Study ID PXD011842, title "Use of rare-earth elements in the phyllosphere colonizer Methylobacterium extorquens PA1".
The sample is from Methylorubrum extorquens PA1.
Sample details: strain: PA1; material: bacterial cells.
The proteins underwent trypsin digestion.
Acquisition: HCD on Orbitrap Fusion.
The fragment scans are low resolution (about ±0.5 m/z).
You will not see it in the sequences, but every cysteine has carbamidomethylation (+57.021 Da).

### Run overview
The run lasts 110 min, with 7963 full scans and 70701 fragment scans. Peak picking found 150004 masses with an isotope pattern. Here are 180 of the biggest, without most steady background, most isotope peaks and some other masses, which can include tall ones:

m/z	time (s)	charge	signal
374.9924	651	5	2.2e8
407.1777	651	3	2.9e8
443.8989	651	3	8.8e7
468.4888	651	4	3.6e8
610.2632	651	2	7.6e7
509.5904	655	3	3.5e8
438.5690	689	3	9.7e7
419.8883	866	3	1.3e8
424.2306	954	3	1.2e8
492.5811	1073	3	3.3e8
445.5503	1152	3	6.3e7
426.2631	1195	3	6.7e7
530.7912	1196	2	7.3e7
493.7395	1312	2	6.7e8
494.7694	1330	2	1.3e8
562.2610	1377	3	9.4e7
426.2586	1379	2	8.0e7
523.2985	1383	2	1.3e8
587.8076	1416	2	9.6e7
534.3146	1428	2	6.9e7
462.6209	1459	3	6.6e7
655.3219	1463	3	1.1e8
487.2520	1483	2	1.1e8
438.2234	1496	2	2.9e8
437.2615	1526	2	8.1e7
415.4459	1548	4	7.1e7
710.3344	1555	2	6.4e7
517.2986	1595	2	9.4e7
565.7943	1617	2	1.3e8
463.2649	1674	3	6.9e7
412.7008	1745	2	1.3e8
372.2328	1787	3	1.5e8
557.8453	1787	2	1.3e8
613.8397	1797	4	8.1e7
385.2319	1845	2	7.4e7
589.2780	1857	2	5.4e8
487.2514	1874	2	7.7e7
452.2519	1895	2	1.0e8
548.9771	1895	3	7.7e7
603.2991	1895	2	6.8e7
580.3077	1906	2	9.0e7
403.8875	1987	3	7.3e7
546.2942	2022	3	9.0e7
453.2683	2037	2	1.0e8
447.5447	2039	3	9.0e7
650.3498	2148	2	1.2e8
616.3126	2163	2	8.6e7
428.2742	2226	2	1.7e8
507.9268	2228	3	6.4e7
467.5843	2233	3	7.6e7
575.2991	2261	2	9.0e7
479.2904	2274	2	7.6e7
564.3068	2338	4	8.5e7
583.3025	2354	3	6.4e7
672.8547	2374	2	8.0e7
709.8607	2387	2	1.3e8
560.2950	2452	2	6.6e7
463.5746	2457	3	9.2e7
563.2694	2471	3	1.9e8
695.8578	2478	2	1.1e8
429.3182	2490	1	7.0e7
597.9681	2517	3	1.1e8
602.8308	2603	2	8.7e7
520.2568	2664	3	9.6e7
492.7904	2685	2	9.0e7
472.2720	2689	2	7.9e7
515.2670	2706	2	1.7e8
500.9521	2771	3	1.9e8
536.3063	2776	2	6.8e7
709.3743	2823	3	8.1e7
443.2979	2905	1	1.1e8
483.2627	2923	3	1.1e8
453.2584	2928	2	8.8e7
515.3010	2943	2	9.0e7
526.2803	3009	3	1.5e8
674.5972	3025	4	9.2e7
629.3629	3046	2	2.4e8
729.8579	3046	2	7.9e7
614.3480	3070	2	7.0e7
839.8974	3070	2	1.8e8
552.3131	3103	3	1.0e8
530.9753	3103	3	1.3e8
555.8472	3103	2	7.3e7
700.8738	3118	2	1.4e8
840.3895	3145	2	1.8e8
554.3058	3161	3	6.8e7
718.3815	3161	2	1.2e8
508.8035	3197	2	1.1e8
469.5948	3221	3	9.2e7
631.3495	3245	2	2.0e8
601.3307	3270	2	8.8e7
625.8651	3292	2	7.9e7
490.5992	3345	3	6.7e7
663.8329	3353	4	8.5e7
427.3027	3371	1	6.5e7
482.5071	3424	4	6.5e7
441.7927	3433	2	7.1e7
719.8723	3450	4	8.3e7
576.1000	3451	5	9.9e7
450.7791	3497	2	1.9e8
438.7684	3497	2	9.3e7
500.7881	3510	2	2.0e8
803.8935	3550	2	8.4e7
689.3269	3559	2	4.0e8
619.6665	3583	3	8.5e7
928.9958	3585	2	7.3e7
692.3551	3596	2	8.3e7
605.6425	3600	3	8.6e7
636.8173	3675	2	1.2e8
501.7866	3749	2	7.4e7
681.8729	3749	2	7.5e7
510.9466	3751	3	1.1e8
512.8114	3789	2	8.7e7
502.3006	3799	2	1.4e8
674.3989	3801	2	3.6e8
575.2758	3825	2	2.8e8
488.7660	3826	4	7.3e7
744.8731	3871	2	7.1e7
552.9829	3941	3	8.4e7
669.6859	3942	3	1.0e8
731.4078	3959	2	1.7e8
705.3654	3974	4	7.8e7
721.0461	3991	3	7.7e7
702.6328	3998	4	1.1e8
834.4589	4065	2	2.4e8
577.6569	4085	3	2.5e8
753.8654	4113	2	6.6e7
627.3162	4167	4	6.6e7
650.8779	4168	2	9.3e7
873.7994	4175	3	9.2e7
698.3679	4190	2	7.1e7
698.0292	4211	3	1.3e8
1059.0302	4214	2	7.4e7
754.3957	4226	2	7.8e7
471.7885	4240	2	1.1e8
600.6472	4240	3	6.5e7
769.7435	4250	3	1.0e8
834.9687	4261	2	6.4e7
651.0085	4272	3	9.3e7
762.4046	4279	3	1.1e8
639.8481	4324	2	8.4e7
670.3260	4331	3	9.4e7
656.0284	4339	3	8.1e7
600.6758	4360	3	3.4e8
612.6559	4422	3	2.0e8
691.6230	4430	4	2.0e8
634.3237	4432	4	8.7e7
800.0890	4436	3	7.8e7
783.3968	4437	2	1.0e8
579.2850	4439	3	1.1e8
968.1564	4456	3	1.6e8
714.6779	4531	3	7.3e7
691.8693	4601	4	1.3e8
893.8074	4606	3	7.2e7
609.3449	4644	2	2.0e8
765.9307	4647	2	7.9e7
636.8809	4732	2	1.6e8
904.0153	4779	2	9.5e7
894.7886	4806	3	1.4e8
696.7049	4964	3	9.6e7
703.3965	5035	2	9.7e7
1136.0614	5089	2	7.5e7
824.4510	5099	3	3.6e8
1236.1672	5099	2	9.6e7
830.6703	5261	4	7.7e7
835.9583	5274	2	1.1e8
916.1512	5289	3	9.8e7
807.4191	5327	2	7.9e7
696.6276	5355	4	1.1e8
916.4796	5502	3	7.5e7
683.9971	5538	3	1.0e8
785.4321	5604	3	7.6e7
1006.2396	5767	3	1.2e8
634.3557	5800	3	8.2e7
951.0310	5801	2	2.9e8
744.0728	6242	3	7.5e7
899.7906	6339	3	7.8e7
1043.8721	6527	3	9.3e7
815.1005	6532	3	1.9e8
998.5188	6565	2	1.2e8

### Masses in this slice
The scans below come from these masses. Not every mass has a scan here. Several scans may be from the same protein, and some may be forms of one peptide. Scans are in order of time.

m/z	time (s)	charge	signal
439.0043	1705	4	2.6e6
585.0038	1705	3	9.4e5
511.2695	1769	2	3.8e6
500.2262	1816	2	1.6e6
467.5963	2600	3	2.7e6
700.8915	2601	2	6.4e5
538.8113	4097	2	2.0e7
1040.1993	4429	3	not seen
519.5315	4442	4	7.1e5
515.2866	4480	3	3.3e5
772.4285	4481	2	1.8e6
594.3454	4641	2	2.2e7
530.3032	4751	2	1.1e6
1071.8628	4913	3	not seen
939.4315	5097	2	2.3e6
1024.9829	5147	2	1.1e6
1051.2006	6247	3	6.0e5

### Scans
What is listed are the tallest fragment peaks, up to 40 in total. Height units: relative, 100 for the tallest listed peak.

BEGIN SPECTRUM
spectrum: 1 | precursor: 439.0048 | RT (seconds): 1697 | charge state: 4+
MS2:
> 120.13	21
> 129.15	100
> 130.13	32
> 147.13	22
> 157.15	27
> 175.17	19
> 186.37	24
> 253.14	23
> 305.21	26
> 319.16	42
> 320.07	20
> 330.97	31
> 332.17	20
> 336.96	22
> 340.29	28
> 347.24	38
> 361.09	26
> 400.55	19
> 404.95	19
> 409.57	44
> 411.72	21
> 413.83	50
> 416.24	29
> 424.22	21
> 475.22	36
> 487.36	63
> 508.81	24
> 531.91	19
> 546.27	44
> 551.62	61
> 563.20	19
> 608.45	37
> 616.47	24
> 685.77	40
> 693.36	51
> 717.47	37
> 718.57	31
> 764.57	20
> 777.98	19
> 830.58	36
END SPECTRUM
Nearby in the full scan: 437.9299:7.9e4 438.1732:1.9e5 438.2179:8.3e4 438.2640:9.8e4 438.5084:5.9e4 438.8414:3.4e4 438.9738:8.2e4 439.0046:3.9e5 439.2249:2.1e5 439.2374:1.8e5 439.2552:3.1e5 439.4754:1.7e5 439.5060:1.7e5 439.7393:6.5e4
Assignment: TPGKGPTVGKITEAQLR
Match probability: 99%
Fragment ions:
157.15 → y1-H2O
175.17 → y1
416.24 → y3
424.22 → b5-NH3
487.36 → y4
551.62 → y16+++
608.45 → y11++
616.47 → y5
685.77 → y13++
717.47 → y6
777.98 → y15++
830.58 → y7

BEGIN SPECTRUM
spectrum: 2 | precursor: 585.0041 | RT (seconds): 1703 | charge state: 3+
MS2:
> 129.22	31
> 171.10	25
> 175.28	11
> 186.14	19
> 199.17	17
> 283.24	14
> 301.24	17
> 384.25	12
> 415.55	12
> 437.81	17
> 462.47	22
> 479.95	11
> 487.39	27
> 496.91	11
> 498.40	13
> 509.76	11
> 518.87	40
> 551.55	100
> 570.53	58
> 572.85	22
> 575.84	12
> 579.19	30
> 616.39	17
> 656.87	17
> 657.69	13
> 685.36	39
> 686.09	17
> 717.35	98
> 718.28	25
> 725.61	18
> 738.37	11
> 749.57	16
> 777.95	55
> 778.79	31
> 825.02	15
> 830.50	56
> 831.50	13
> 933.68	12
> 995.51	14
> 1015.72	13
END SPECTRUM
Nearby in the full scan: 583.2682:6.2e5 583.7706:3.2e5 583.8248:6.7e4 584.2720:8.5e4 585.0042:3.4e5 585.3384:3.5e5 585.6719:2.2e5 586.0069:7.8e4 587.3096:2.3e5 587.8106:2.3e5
Same neutral mass as scan 1, at another charge and at about the same time. The peaks in common include that scan's y1, y4, y5, y6, y7, y13++, y15++ and y16+++.
Assignment: TPGKGPTVGKITEAQLR
Match probability: 99%
Fragment ions:
171.10 → a2
175.28 → y1
199.17 → b2
384.25 → b4
462.47 → b10++
479.95 → y8++
487.39 → y4
518.87 → b11++
551.55 → y16+++
579.19 → precursor-H2O+++
616.39 → y5
656.87 → y12++
685.36 → y13++
717.35 → y6
718.28 → y6 13C
738.37 → b8
749.57 → y14++
777.95 → y15++
830.50 → y7
831.50 → y7 13C
1015.72 → y9

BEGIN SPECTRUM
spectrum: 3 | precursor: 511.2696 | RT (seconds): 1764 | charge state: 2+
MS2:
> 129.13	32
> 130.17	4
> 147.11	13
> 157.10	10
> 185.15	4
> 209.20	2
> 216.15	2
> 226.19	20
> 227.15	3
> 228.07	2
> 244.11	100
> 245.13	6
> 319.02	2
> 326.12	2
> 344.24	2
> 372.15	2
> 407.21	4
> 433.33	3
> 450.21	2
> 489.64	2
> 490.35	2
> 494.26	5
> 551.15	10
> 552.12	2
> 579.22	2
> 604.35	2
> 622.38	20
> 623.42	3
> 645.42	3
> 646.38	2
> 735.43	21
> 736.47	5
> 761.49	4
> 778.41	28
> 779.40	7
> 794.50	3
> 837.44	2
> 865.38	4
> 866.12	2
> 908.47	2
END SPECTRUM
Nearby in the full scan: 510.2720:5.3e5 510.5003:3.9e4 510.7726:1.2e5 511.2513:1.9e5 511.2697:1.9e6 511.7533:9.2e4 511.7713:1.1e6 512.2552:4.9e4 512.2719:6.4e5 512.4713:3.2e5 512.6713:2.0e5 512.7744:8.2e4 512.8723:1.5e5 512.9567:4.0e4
Assignment: RSTHPNPGR
Match probability: 75%
Other candidates: none of these (25%)
Fragment ions:
129.13 → a1
157.10 → y1-H2O
216.15 → a2
226.19 → b2-H2O
244.11 → b2
433.33 → y8++
551.15 → a5
579.22 → b5
761.49 → y7-NH3
778.41 → y7
779.40 → y7 13C
865.38 → y8

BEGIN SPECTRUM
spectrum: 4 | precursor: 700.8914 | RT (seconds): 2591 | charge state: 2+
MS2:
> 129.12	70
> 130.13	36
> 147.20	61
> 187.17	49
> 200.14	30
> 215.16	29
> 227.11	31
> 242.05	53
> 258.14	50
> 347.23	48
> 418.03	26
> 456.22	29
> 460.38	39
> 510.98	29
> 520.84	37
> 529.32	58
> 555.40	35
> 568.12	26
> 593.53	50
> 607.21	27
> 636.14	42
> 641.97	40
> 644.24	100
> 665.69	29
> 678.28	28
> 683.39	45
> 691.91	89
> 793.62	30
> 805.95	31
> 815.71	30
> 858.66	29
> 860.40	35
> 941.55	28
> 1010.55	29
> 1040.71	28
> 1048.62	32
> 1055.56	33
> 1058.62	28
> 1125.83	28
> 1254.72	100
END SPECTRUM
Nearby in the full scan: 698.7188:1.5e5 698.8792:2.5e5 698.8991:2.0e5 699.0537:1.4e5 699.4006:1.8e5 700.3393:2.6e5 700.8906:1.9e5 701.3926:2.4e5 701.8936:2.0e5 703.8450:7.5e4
Assignment: ITEAQLREIAEK
Match probability: 99%
Fragment ions:
129.12 → y1-H2O
147.20 → y1
187.17 → a2
215.16 → b2
347.23 → y3
460.38 → y4
529.32 → y9++
691.91 → precursor-H2O++
858.66 → y7
941.55 → b8
1040.71 → y9-NH3
1125.83 → b10
1254.72 → b11

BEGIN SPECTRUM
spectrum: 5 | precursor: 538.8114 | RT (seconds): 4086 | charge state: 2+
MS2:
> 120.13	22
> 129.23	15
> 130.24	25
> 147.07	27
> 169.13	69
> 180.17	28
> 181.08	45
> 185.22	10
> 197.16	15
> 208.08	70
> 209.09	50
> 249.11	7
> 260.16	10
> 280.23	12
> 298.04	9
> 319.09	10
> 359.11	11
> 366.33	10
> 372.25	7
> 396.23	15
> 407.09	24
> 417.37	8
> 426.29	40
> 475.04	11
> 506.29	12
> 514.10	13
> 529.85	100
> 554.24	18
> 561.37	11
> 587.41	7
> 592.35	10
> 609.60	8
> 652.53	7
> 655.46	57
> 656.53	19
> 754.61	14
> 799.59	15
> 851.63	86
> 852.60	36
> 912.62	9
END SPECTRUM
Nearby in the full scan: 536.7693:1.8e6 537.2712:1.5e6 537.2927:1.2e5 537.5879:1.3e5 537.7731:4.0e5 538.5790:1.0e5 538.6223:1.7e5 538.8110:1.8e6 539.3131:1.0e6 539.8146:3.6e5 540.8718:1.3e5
Assignment: QPPVTFFLK
Match probability: 99%
Fragment ions:
120.13 → imm F
129.23 → y1-H2O
147.07 → y1
208.08 → b2-H2O
260.16 → y2
407.09 → y3
417.37 → y7-H2O++
426.29 → y7++
475.04 → y8++
506.29 → b5-NH3
529.85 → precursor-H2O++
554.24 → y4
652.53 → b6-H2O
655.46 → y5
656.53 → y5 13C
754.61 → y6
851.63 → y7
852.60 → y7 13C
912.62 → b8-H2O

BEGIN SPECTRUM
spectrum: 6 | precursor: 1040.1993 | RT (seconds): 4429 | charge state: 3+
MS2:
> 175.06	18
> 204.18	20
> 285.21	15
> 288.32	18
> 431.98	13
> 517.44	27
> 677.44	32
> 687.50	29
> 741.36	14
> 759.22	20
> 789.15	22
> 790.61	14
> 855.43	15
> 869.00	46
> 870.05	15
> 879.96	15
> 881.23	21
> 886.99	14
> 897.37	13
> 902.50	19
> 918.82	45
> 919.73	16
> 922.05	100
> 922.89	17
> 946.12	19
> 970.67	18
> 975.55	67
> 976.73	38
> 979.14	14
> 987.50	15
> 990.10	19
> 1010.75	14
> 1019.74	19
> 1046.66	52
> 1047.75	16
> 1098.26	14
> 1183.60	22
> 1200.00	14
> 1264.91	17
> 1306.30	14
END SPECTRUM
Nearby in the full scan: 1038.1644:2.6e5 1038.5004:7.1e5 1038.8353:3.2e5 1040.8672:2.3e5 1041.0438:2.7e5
Assignment: AGALSVVEKPVATTNDGYEAVAGQICTQLR
Match probability: 90%
Fragment ions:
288.32 → y2
517.44 → y4
677.44 → y5
790.61 → y6
918.82 → y7
919.73 → y7 13C
975.55 → y8
976.73 → y8 13C
987.50 → b20++
990.10 → y18-H2O++
1046.66 → y9
1047.75 → y9 13C

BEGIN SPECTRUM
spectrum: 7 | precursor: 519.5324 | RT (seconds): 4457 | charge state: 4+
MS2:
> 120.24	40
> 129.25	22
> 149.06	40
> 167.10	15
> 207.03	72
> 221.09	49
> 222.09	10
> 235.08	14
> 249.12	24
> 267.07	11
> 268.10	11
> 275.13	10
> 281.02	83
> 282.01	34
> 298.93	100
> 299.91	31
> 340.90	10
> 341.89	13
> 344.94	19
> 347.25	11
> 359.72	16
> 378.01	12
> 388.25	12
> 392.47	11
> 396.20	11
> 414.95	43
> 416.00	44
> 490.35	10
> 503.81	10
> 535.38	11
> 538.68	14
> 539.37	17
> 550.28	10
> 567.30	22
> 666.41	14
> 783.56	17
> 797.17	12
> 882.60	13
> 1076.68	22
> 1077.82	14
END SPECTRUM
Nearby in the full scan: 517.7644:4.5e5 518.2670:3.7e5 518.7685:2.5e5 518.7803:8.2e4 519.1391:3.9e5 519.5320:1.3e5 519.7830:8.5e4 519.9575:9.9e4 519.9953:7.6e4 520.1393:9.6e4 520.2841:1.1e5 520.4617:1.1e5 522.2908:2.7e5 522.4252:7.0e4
Assignment: SFTFEMKQPPVTFFLKK
Match probability: 99%
Fragment ions:
120.24 → imm F
207.03 → a2
235.08 → b2
275.13 → y2
341.89 → y5++
359.72 → y9+++
388.25 → y3
392.47 → y6++
490.35 → y8++
535.38 → y4
538.68 → y9++
783.56 → y6
797.17 → y13++
882.60 → y7
1076.68 → y9
1077.82 → y9 13C

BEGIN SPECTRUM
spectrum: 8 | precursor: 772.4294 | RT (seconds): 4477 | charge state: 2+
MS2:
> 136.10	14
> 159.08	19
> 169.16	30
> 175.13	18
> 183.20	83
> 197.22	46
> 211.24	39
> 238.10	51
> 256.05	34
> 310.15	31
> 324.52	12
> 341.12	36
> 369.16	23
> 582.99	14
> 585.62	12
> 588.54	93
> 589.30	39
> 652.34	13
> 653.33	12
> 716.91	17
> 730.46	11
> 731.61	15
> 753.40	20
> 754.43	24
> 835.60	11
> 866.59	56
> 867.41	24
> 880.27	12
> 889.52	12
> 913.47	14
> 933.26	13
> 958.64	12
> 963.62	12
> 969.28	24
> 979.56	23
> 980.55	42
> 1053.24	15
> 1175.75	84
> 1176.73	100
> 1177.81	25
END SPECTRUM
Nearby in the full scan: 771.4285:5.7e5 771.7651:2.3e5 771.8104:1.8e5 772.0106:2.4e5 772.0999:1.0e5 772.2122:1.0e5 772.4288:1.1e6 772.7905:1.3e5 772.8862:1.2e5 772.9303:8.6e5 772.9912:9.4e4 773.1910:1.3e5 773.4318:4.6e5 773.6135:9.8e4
Assignment: GTPIPVIITAYQDR
Match probability: 99%
Fragment ions:
136.10 → imm Y
159.08 → b2
175.13 → y1
238.10 → b3-H2O
256.05 → b3
369.16 → b4
588.54 → y10++
652.34 → y5
753.40 → y6
866.59 → y7
867.41 → y7 13C
963.62 → b10
979.56 → y8
1175.75 → y10

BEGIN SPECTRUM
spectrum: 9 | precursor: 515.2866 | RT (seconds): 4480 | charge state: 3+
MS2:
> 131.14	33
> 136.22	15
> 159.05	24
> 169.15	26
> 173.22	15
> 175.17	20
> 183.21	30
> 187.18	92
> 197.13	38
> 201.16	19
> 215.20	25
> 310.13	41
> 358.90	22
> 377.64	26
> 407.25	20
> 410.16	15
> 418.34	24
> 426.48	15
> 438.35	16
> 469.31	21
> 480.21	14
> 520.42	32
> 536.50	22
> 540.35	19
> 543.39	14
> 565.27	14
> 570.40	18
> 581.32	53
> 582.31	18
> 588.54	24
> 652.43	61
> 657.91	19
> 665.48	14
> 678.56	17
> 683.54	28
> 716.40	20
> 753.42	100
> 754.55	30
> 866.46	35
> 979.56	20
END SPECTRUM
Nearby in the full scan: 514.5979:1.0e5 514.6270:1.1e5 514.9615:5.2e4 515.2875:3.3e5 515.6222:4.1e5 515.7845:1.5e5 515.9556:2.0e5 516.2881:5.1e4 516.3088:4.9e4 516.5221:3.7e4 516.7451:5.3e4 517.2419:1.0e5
The same neutral mass as scan 8, at another charge and at about the same time. Recurring here: that scan's b2, y1, y5, y6, y7, y8 and y10++.
Assignment: GTPIPVIITAYQDR
Match probability: 99%
Fragment ions:
131.14 → a2
136.22 → imm Y
159.05 → b2
175.17 → y1
418.34 → y3
565.27 → b6
581.32 → y4
582.31 → y4 13C
588.54 → y10++
652.43 → y5
678.56 → b7
753.42 → y6
754.55 → y6 13C
866.46 → y7
979.56 → y8

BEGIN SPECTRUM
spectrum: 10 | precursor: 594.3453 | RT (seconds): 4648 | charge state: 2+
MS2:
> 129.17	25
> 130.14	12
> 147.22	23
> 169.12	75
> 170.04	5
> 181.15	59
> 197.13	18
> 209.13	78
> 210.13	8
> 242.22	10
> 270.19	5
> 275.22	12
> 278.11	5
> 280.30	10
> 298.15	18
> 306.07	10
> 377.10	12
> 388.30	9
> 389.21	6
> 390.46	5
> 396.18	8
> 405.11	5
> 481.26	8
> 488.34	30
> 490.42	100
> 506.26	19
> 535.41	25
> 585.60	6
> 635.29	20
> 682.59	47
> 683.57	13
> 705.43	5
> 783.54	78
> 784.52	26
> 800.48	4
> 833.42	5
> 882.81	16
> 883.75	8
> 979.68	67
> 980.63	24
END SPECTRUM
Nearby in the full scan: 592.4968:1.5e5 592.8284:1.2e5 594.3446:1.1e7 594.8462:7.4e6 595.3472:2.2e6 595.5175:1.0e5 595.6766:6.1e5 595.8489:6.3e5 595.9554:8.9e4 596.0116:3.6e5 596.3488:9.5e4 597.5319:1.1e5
Relative to scan 7, this peptide measures about 887.42 Da lighter. The peaks in common include scan 7's y2, y3, y4, y6 and y8++.
Assignment: (-17.03)-QPPVTFFLKK
Match probability: 99%
Fragment ions:
129.17 → y1-H2O
147.22 → y1
181.15 → a2
209.13 → b2
275.22 → y2
278.11 → a3
306.07 → b3
388.30 → y3
481.26 → y8-H2O++
488.34 → b5-H2O
490.42 → y8++
506.26 → b5
535.41 → y4
585.60 → precursor-H2O++
635.29 → b6-H2O
682.59 → y5
683.57 → y5 13C
783.54 → y6
784.52 → y6 13C
800.48 → b7
979.68 → y8
980.63 → y8 13C

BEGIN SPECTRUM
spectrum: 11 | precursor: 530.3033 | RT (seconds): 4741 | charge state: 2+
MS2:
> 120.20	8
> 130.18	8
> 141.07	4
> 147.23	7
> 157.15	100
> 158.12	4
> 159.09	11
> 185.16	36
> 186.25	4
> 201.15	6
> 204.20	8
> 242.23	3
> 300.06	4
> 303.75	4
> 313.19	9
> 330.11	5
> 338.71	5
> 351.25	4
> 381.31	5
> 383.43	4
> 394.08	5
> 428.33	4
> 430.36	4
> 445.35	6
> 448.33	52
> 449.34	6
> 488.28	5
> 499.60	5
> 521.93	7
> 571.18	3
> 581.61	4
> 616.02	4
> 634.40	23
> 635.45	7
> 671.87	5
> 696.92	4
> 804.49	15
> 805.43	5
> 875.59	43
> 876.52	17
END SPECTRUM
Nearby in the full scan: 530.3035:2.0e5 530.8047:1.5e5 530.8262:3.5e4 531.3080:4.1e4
Assignment: AIAGIWPFGK
Match probability: 99%
Fragment ions:
120.20 → imm F
130.18 → y1-NH3
147.23 → y1
157.15 → a2
159.09 → imm W
185.16 → b2
204.20 → y2
313.19 → b4
351.25 → y3
430.36 → y4-H2O
448.33 → y4
449.34 → y4 13C
634.40 → y5
635.45 → y5 13C
804.49 → y7
805.43 → y7 13C
875.59 → y8
876.52 → y8 13C

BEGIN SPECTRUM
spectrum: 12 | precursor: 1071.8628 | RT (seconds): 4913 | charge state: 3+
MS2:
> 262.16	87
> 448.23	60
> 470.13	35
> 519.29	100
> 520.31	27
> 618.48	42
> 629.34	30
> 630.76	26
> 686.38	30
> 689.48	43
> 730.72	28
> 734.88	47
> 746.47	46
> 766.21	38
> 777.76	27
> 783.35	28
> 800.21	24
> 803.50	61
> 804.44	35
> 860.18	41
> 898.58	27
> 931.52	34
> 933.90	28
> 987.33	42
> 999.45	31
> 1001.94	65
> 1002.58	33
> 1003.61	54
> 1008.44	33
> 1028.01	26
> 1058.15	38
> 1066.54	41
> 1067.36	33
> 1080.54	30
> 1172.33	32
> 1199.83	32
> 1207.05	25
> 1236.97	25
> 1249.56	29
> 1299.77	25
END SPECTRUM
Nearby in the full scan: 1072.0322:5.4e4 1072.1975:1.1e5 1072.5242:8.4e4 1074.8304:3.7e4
Assignment: YTETGEAKGEPTFSTLTAVDLAQGGAVAWSR
Match probability: 90%
Fragment ions:
262.16 → y2
448.23 → y3
519.29 → y4
520.31 → y4 13C
618.48 → y5
689.48 → y6
746.47 → y7
800.21 → b15++
803.50 → y8
804.44 → y8 13C
898.58 → b17-H2O++
931.52 → y9
933.90 → b18-H2O++
1002.58 → y10
1066.54 → b10
1067.36 → b10 13C

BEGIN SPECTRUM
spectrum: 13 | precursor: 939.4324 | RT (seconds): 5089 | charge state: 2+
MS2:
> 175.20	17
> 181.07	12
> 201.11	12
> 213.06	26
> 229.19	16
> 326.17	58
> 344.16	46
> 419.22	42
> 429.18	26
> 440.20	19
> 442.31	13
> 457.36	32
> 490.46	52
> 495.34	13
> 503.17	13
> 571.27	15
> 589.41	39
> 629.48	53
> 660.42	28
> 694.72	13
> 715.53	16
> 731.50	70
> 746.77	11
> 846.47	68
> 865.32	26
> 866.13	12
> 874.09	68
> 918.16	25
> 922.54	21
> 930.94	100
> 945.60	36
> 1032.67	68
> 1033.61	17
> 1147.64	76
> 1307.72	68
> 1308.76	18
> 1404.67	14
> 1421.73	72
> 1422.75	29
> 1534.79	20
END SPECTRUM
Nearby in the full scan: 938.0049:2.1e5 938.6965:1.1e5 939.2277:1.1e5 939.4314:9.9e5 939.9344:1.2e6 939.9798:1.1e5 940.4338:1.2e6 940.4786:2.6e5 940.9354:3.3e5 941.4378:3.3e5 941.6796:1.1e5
Assignment: MPDLNCDSVDAAVAMIR
Match probability: 99%
Fragment ions:
175.20 → y1
201.11 → a2
229.19 → b2
326.17 → b3-H2O
344.16 → b3
419.22 → y3
429.18 → a4
457.36 → b4
490.46 → y4
571.27 → b5
589.41 → y5
660.42 → y6
731.50 → y7
846.47 → y8 or b7
874.09 → y16++
945.60 → y9
1032.67 → y10
1033.61 → y10 13C
1147.64 → y11
1307.72 → y12
1308.76 → y12 13C
1404.67 → y13-NH3
1421.73 → y13
1422.75 → y13 13C
1534.79 → y14

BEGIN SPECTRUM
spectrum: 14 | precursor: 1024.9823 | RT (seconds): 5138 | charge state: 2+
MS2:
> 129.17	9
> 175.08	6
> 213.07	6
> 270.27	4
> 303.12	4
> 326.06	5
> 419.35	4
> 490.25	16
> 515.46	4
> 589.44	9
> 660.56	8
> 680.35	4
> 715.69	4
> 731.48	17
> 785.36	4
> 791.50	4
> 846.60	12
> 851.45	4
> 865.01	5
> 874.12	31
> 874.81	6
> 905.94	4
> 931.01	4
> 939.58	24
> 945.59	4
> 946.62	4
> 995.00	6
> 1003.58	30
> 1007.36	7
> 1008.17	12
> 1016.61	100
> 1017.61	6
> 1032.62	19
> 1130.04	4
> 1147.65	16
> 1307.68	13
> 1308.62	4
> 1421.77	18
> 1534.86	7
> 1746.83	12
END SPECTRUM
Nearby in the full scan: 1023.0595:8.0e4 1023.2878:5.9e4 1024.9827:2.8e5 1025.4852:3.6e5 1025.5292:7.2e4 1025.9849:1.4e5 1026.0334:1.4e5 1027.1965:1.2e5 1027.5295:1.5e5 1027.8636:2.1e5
Compared with scan 13, the neutral mass is about 171.10 Da heavier. Recurring here: that scan's y7, y9, y10, y11, y12, y13, y14 and y16++. Shifted by that mass: scan 13's b3 to 515.46 (b4 here).
Assignment: (+43.01)-KMPDLNCDSVDAAVAMIR
Match probability: 80%
Other candidates: K(+43.01)MPDLNCDSVDAAVAMIR (5%); none of these (15%)
Same sequence; the site is what is uncertain.
Fragment ions, taking the likeliest candidate:
175.08 → y1
270.27 → y2-H2O
303.12 → b2
419.35 → y3
490.25 → y4
515.46 → b4
589.44 → y5
660.56 → y6
731.48 → y7
846.60 → y8
865.01 → y16-H2O++
874.12 → y16++
939.58 → y17++
945.59 → y9
1032.62 → y10
1147.65 → y11
1307.68 → y12
1308.62 → y12 13C
1421.77 → y13
1534.86 → y14
1746.83 → y16

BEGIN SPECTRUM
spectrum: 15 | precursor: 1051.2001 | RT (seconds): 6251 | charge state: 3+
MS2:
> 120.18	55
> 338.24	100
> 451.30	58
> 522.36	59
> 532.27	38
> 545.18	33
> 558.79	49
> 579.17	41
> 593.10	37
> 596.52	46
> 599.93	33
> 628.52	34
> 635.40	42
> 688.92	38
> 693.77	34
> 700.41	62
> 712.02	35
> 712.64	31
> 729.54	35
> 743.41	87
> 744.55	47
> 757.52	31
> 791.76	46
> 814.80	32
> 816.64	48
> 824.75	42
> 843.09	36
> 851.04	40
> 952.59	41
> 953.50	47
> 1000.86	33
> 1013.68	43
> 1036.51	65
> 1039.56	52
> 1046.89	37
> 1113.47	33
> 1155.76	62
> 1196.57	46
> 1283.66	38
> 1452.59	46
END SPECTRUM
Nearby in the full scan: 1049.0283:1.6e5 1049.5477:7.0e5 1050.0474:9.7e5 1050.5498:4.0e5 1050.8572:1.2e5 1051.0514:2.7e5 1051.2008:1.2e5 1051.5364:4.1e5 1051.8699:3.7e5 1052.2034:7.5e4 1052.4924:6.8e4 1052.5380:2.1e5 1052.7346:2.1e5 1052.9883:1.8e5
Assignment: AILAKPDWLFLDESTAALDEETEAAIYR
Match probability: 90%
Fragment ions:
120.18 → imm F
338.24 → y2
451.30 → y3
522.36 → y4
851.04 → b15++
952.59 → y8
1036.51 → b19++
1155.76 → b10
1196.57 → y10

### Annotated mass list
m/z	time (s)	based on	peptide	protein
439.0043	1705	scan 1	TPGKGPTVGKITEAQLR	rplK
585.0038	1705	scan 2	TPGKGPTVGKITEAQLR	rplK
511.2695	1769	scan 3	RSTHPNPGR (uncertain)	Putative periplasmique quinoprotein alcohol dehydrogenase (A0A2N9AJP3), if the peptide is right
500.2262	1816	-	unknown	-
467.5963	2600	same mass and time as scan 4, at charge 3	ITEAQLREIAEK	rplK
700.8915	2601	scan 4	ITEAQLREIAEK	rplK
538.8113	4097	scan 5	QPPVTFFLK	rplK
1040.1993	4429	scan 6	AGALSVVEKPVATTNDGYEAVAGQICTQLR	cheB
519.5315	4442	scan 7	SFTFEMKQPPVTFFLKK	rplK
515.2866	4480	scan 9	GTPIPVIITAYQDR	rplK
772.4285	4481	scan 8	GTPIPVIITAYQDR	rplK
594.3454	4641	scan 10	(-17.03)-QPPVTFFLKK	rplK
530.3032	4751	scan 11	AIAGIWPFGK	Putative ABC transporter, fused permease and ATPase components, putative membrane protein (A0A2N9AJM4)
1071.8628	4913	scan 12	YTETGEAKGEPTFSTLTAVDLAQGGAVAWSR	Putative periplasmique quinoprotein alcohol dehydrogenase (A0A2N9AJP3)
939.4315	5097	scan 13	MPDLNCDSVDAAVAMIR	rplK
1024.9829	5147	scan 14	(+43.01)-KMPDLNCDSVDAAVAMIR (site uncertain)	rplK
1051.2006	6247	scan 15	AILAKPDWLFLDESTAALDEETEAAIYR	Putative ABC transporter, fused permease and ATPase components, putative membrane protein (A0A2N9AJM4)

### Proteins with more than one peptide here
- Scans 1, 2, 4, 5, 7, 8, 9, 10, 13 and 14: 8 peptides of Large ribosomal subunit protein uL11 (rplK, A9W8M0, Methylorubrum extorquens). These scans cover residues 52-82 and 98-137 of its 149 residues.
- Scans 11 and 15: 2 peptides of Putative ABC transporter, fused permease and ATPase components, putative membrane protein (TK0001_0830, A0A2N9AJM4, Methylorubrum extorquens). These scans cover residues 536-545 and 627-654 of its 704 residues.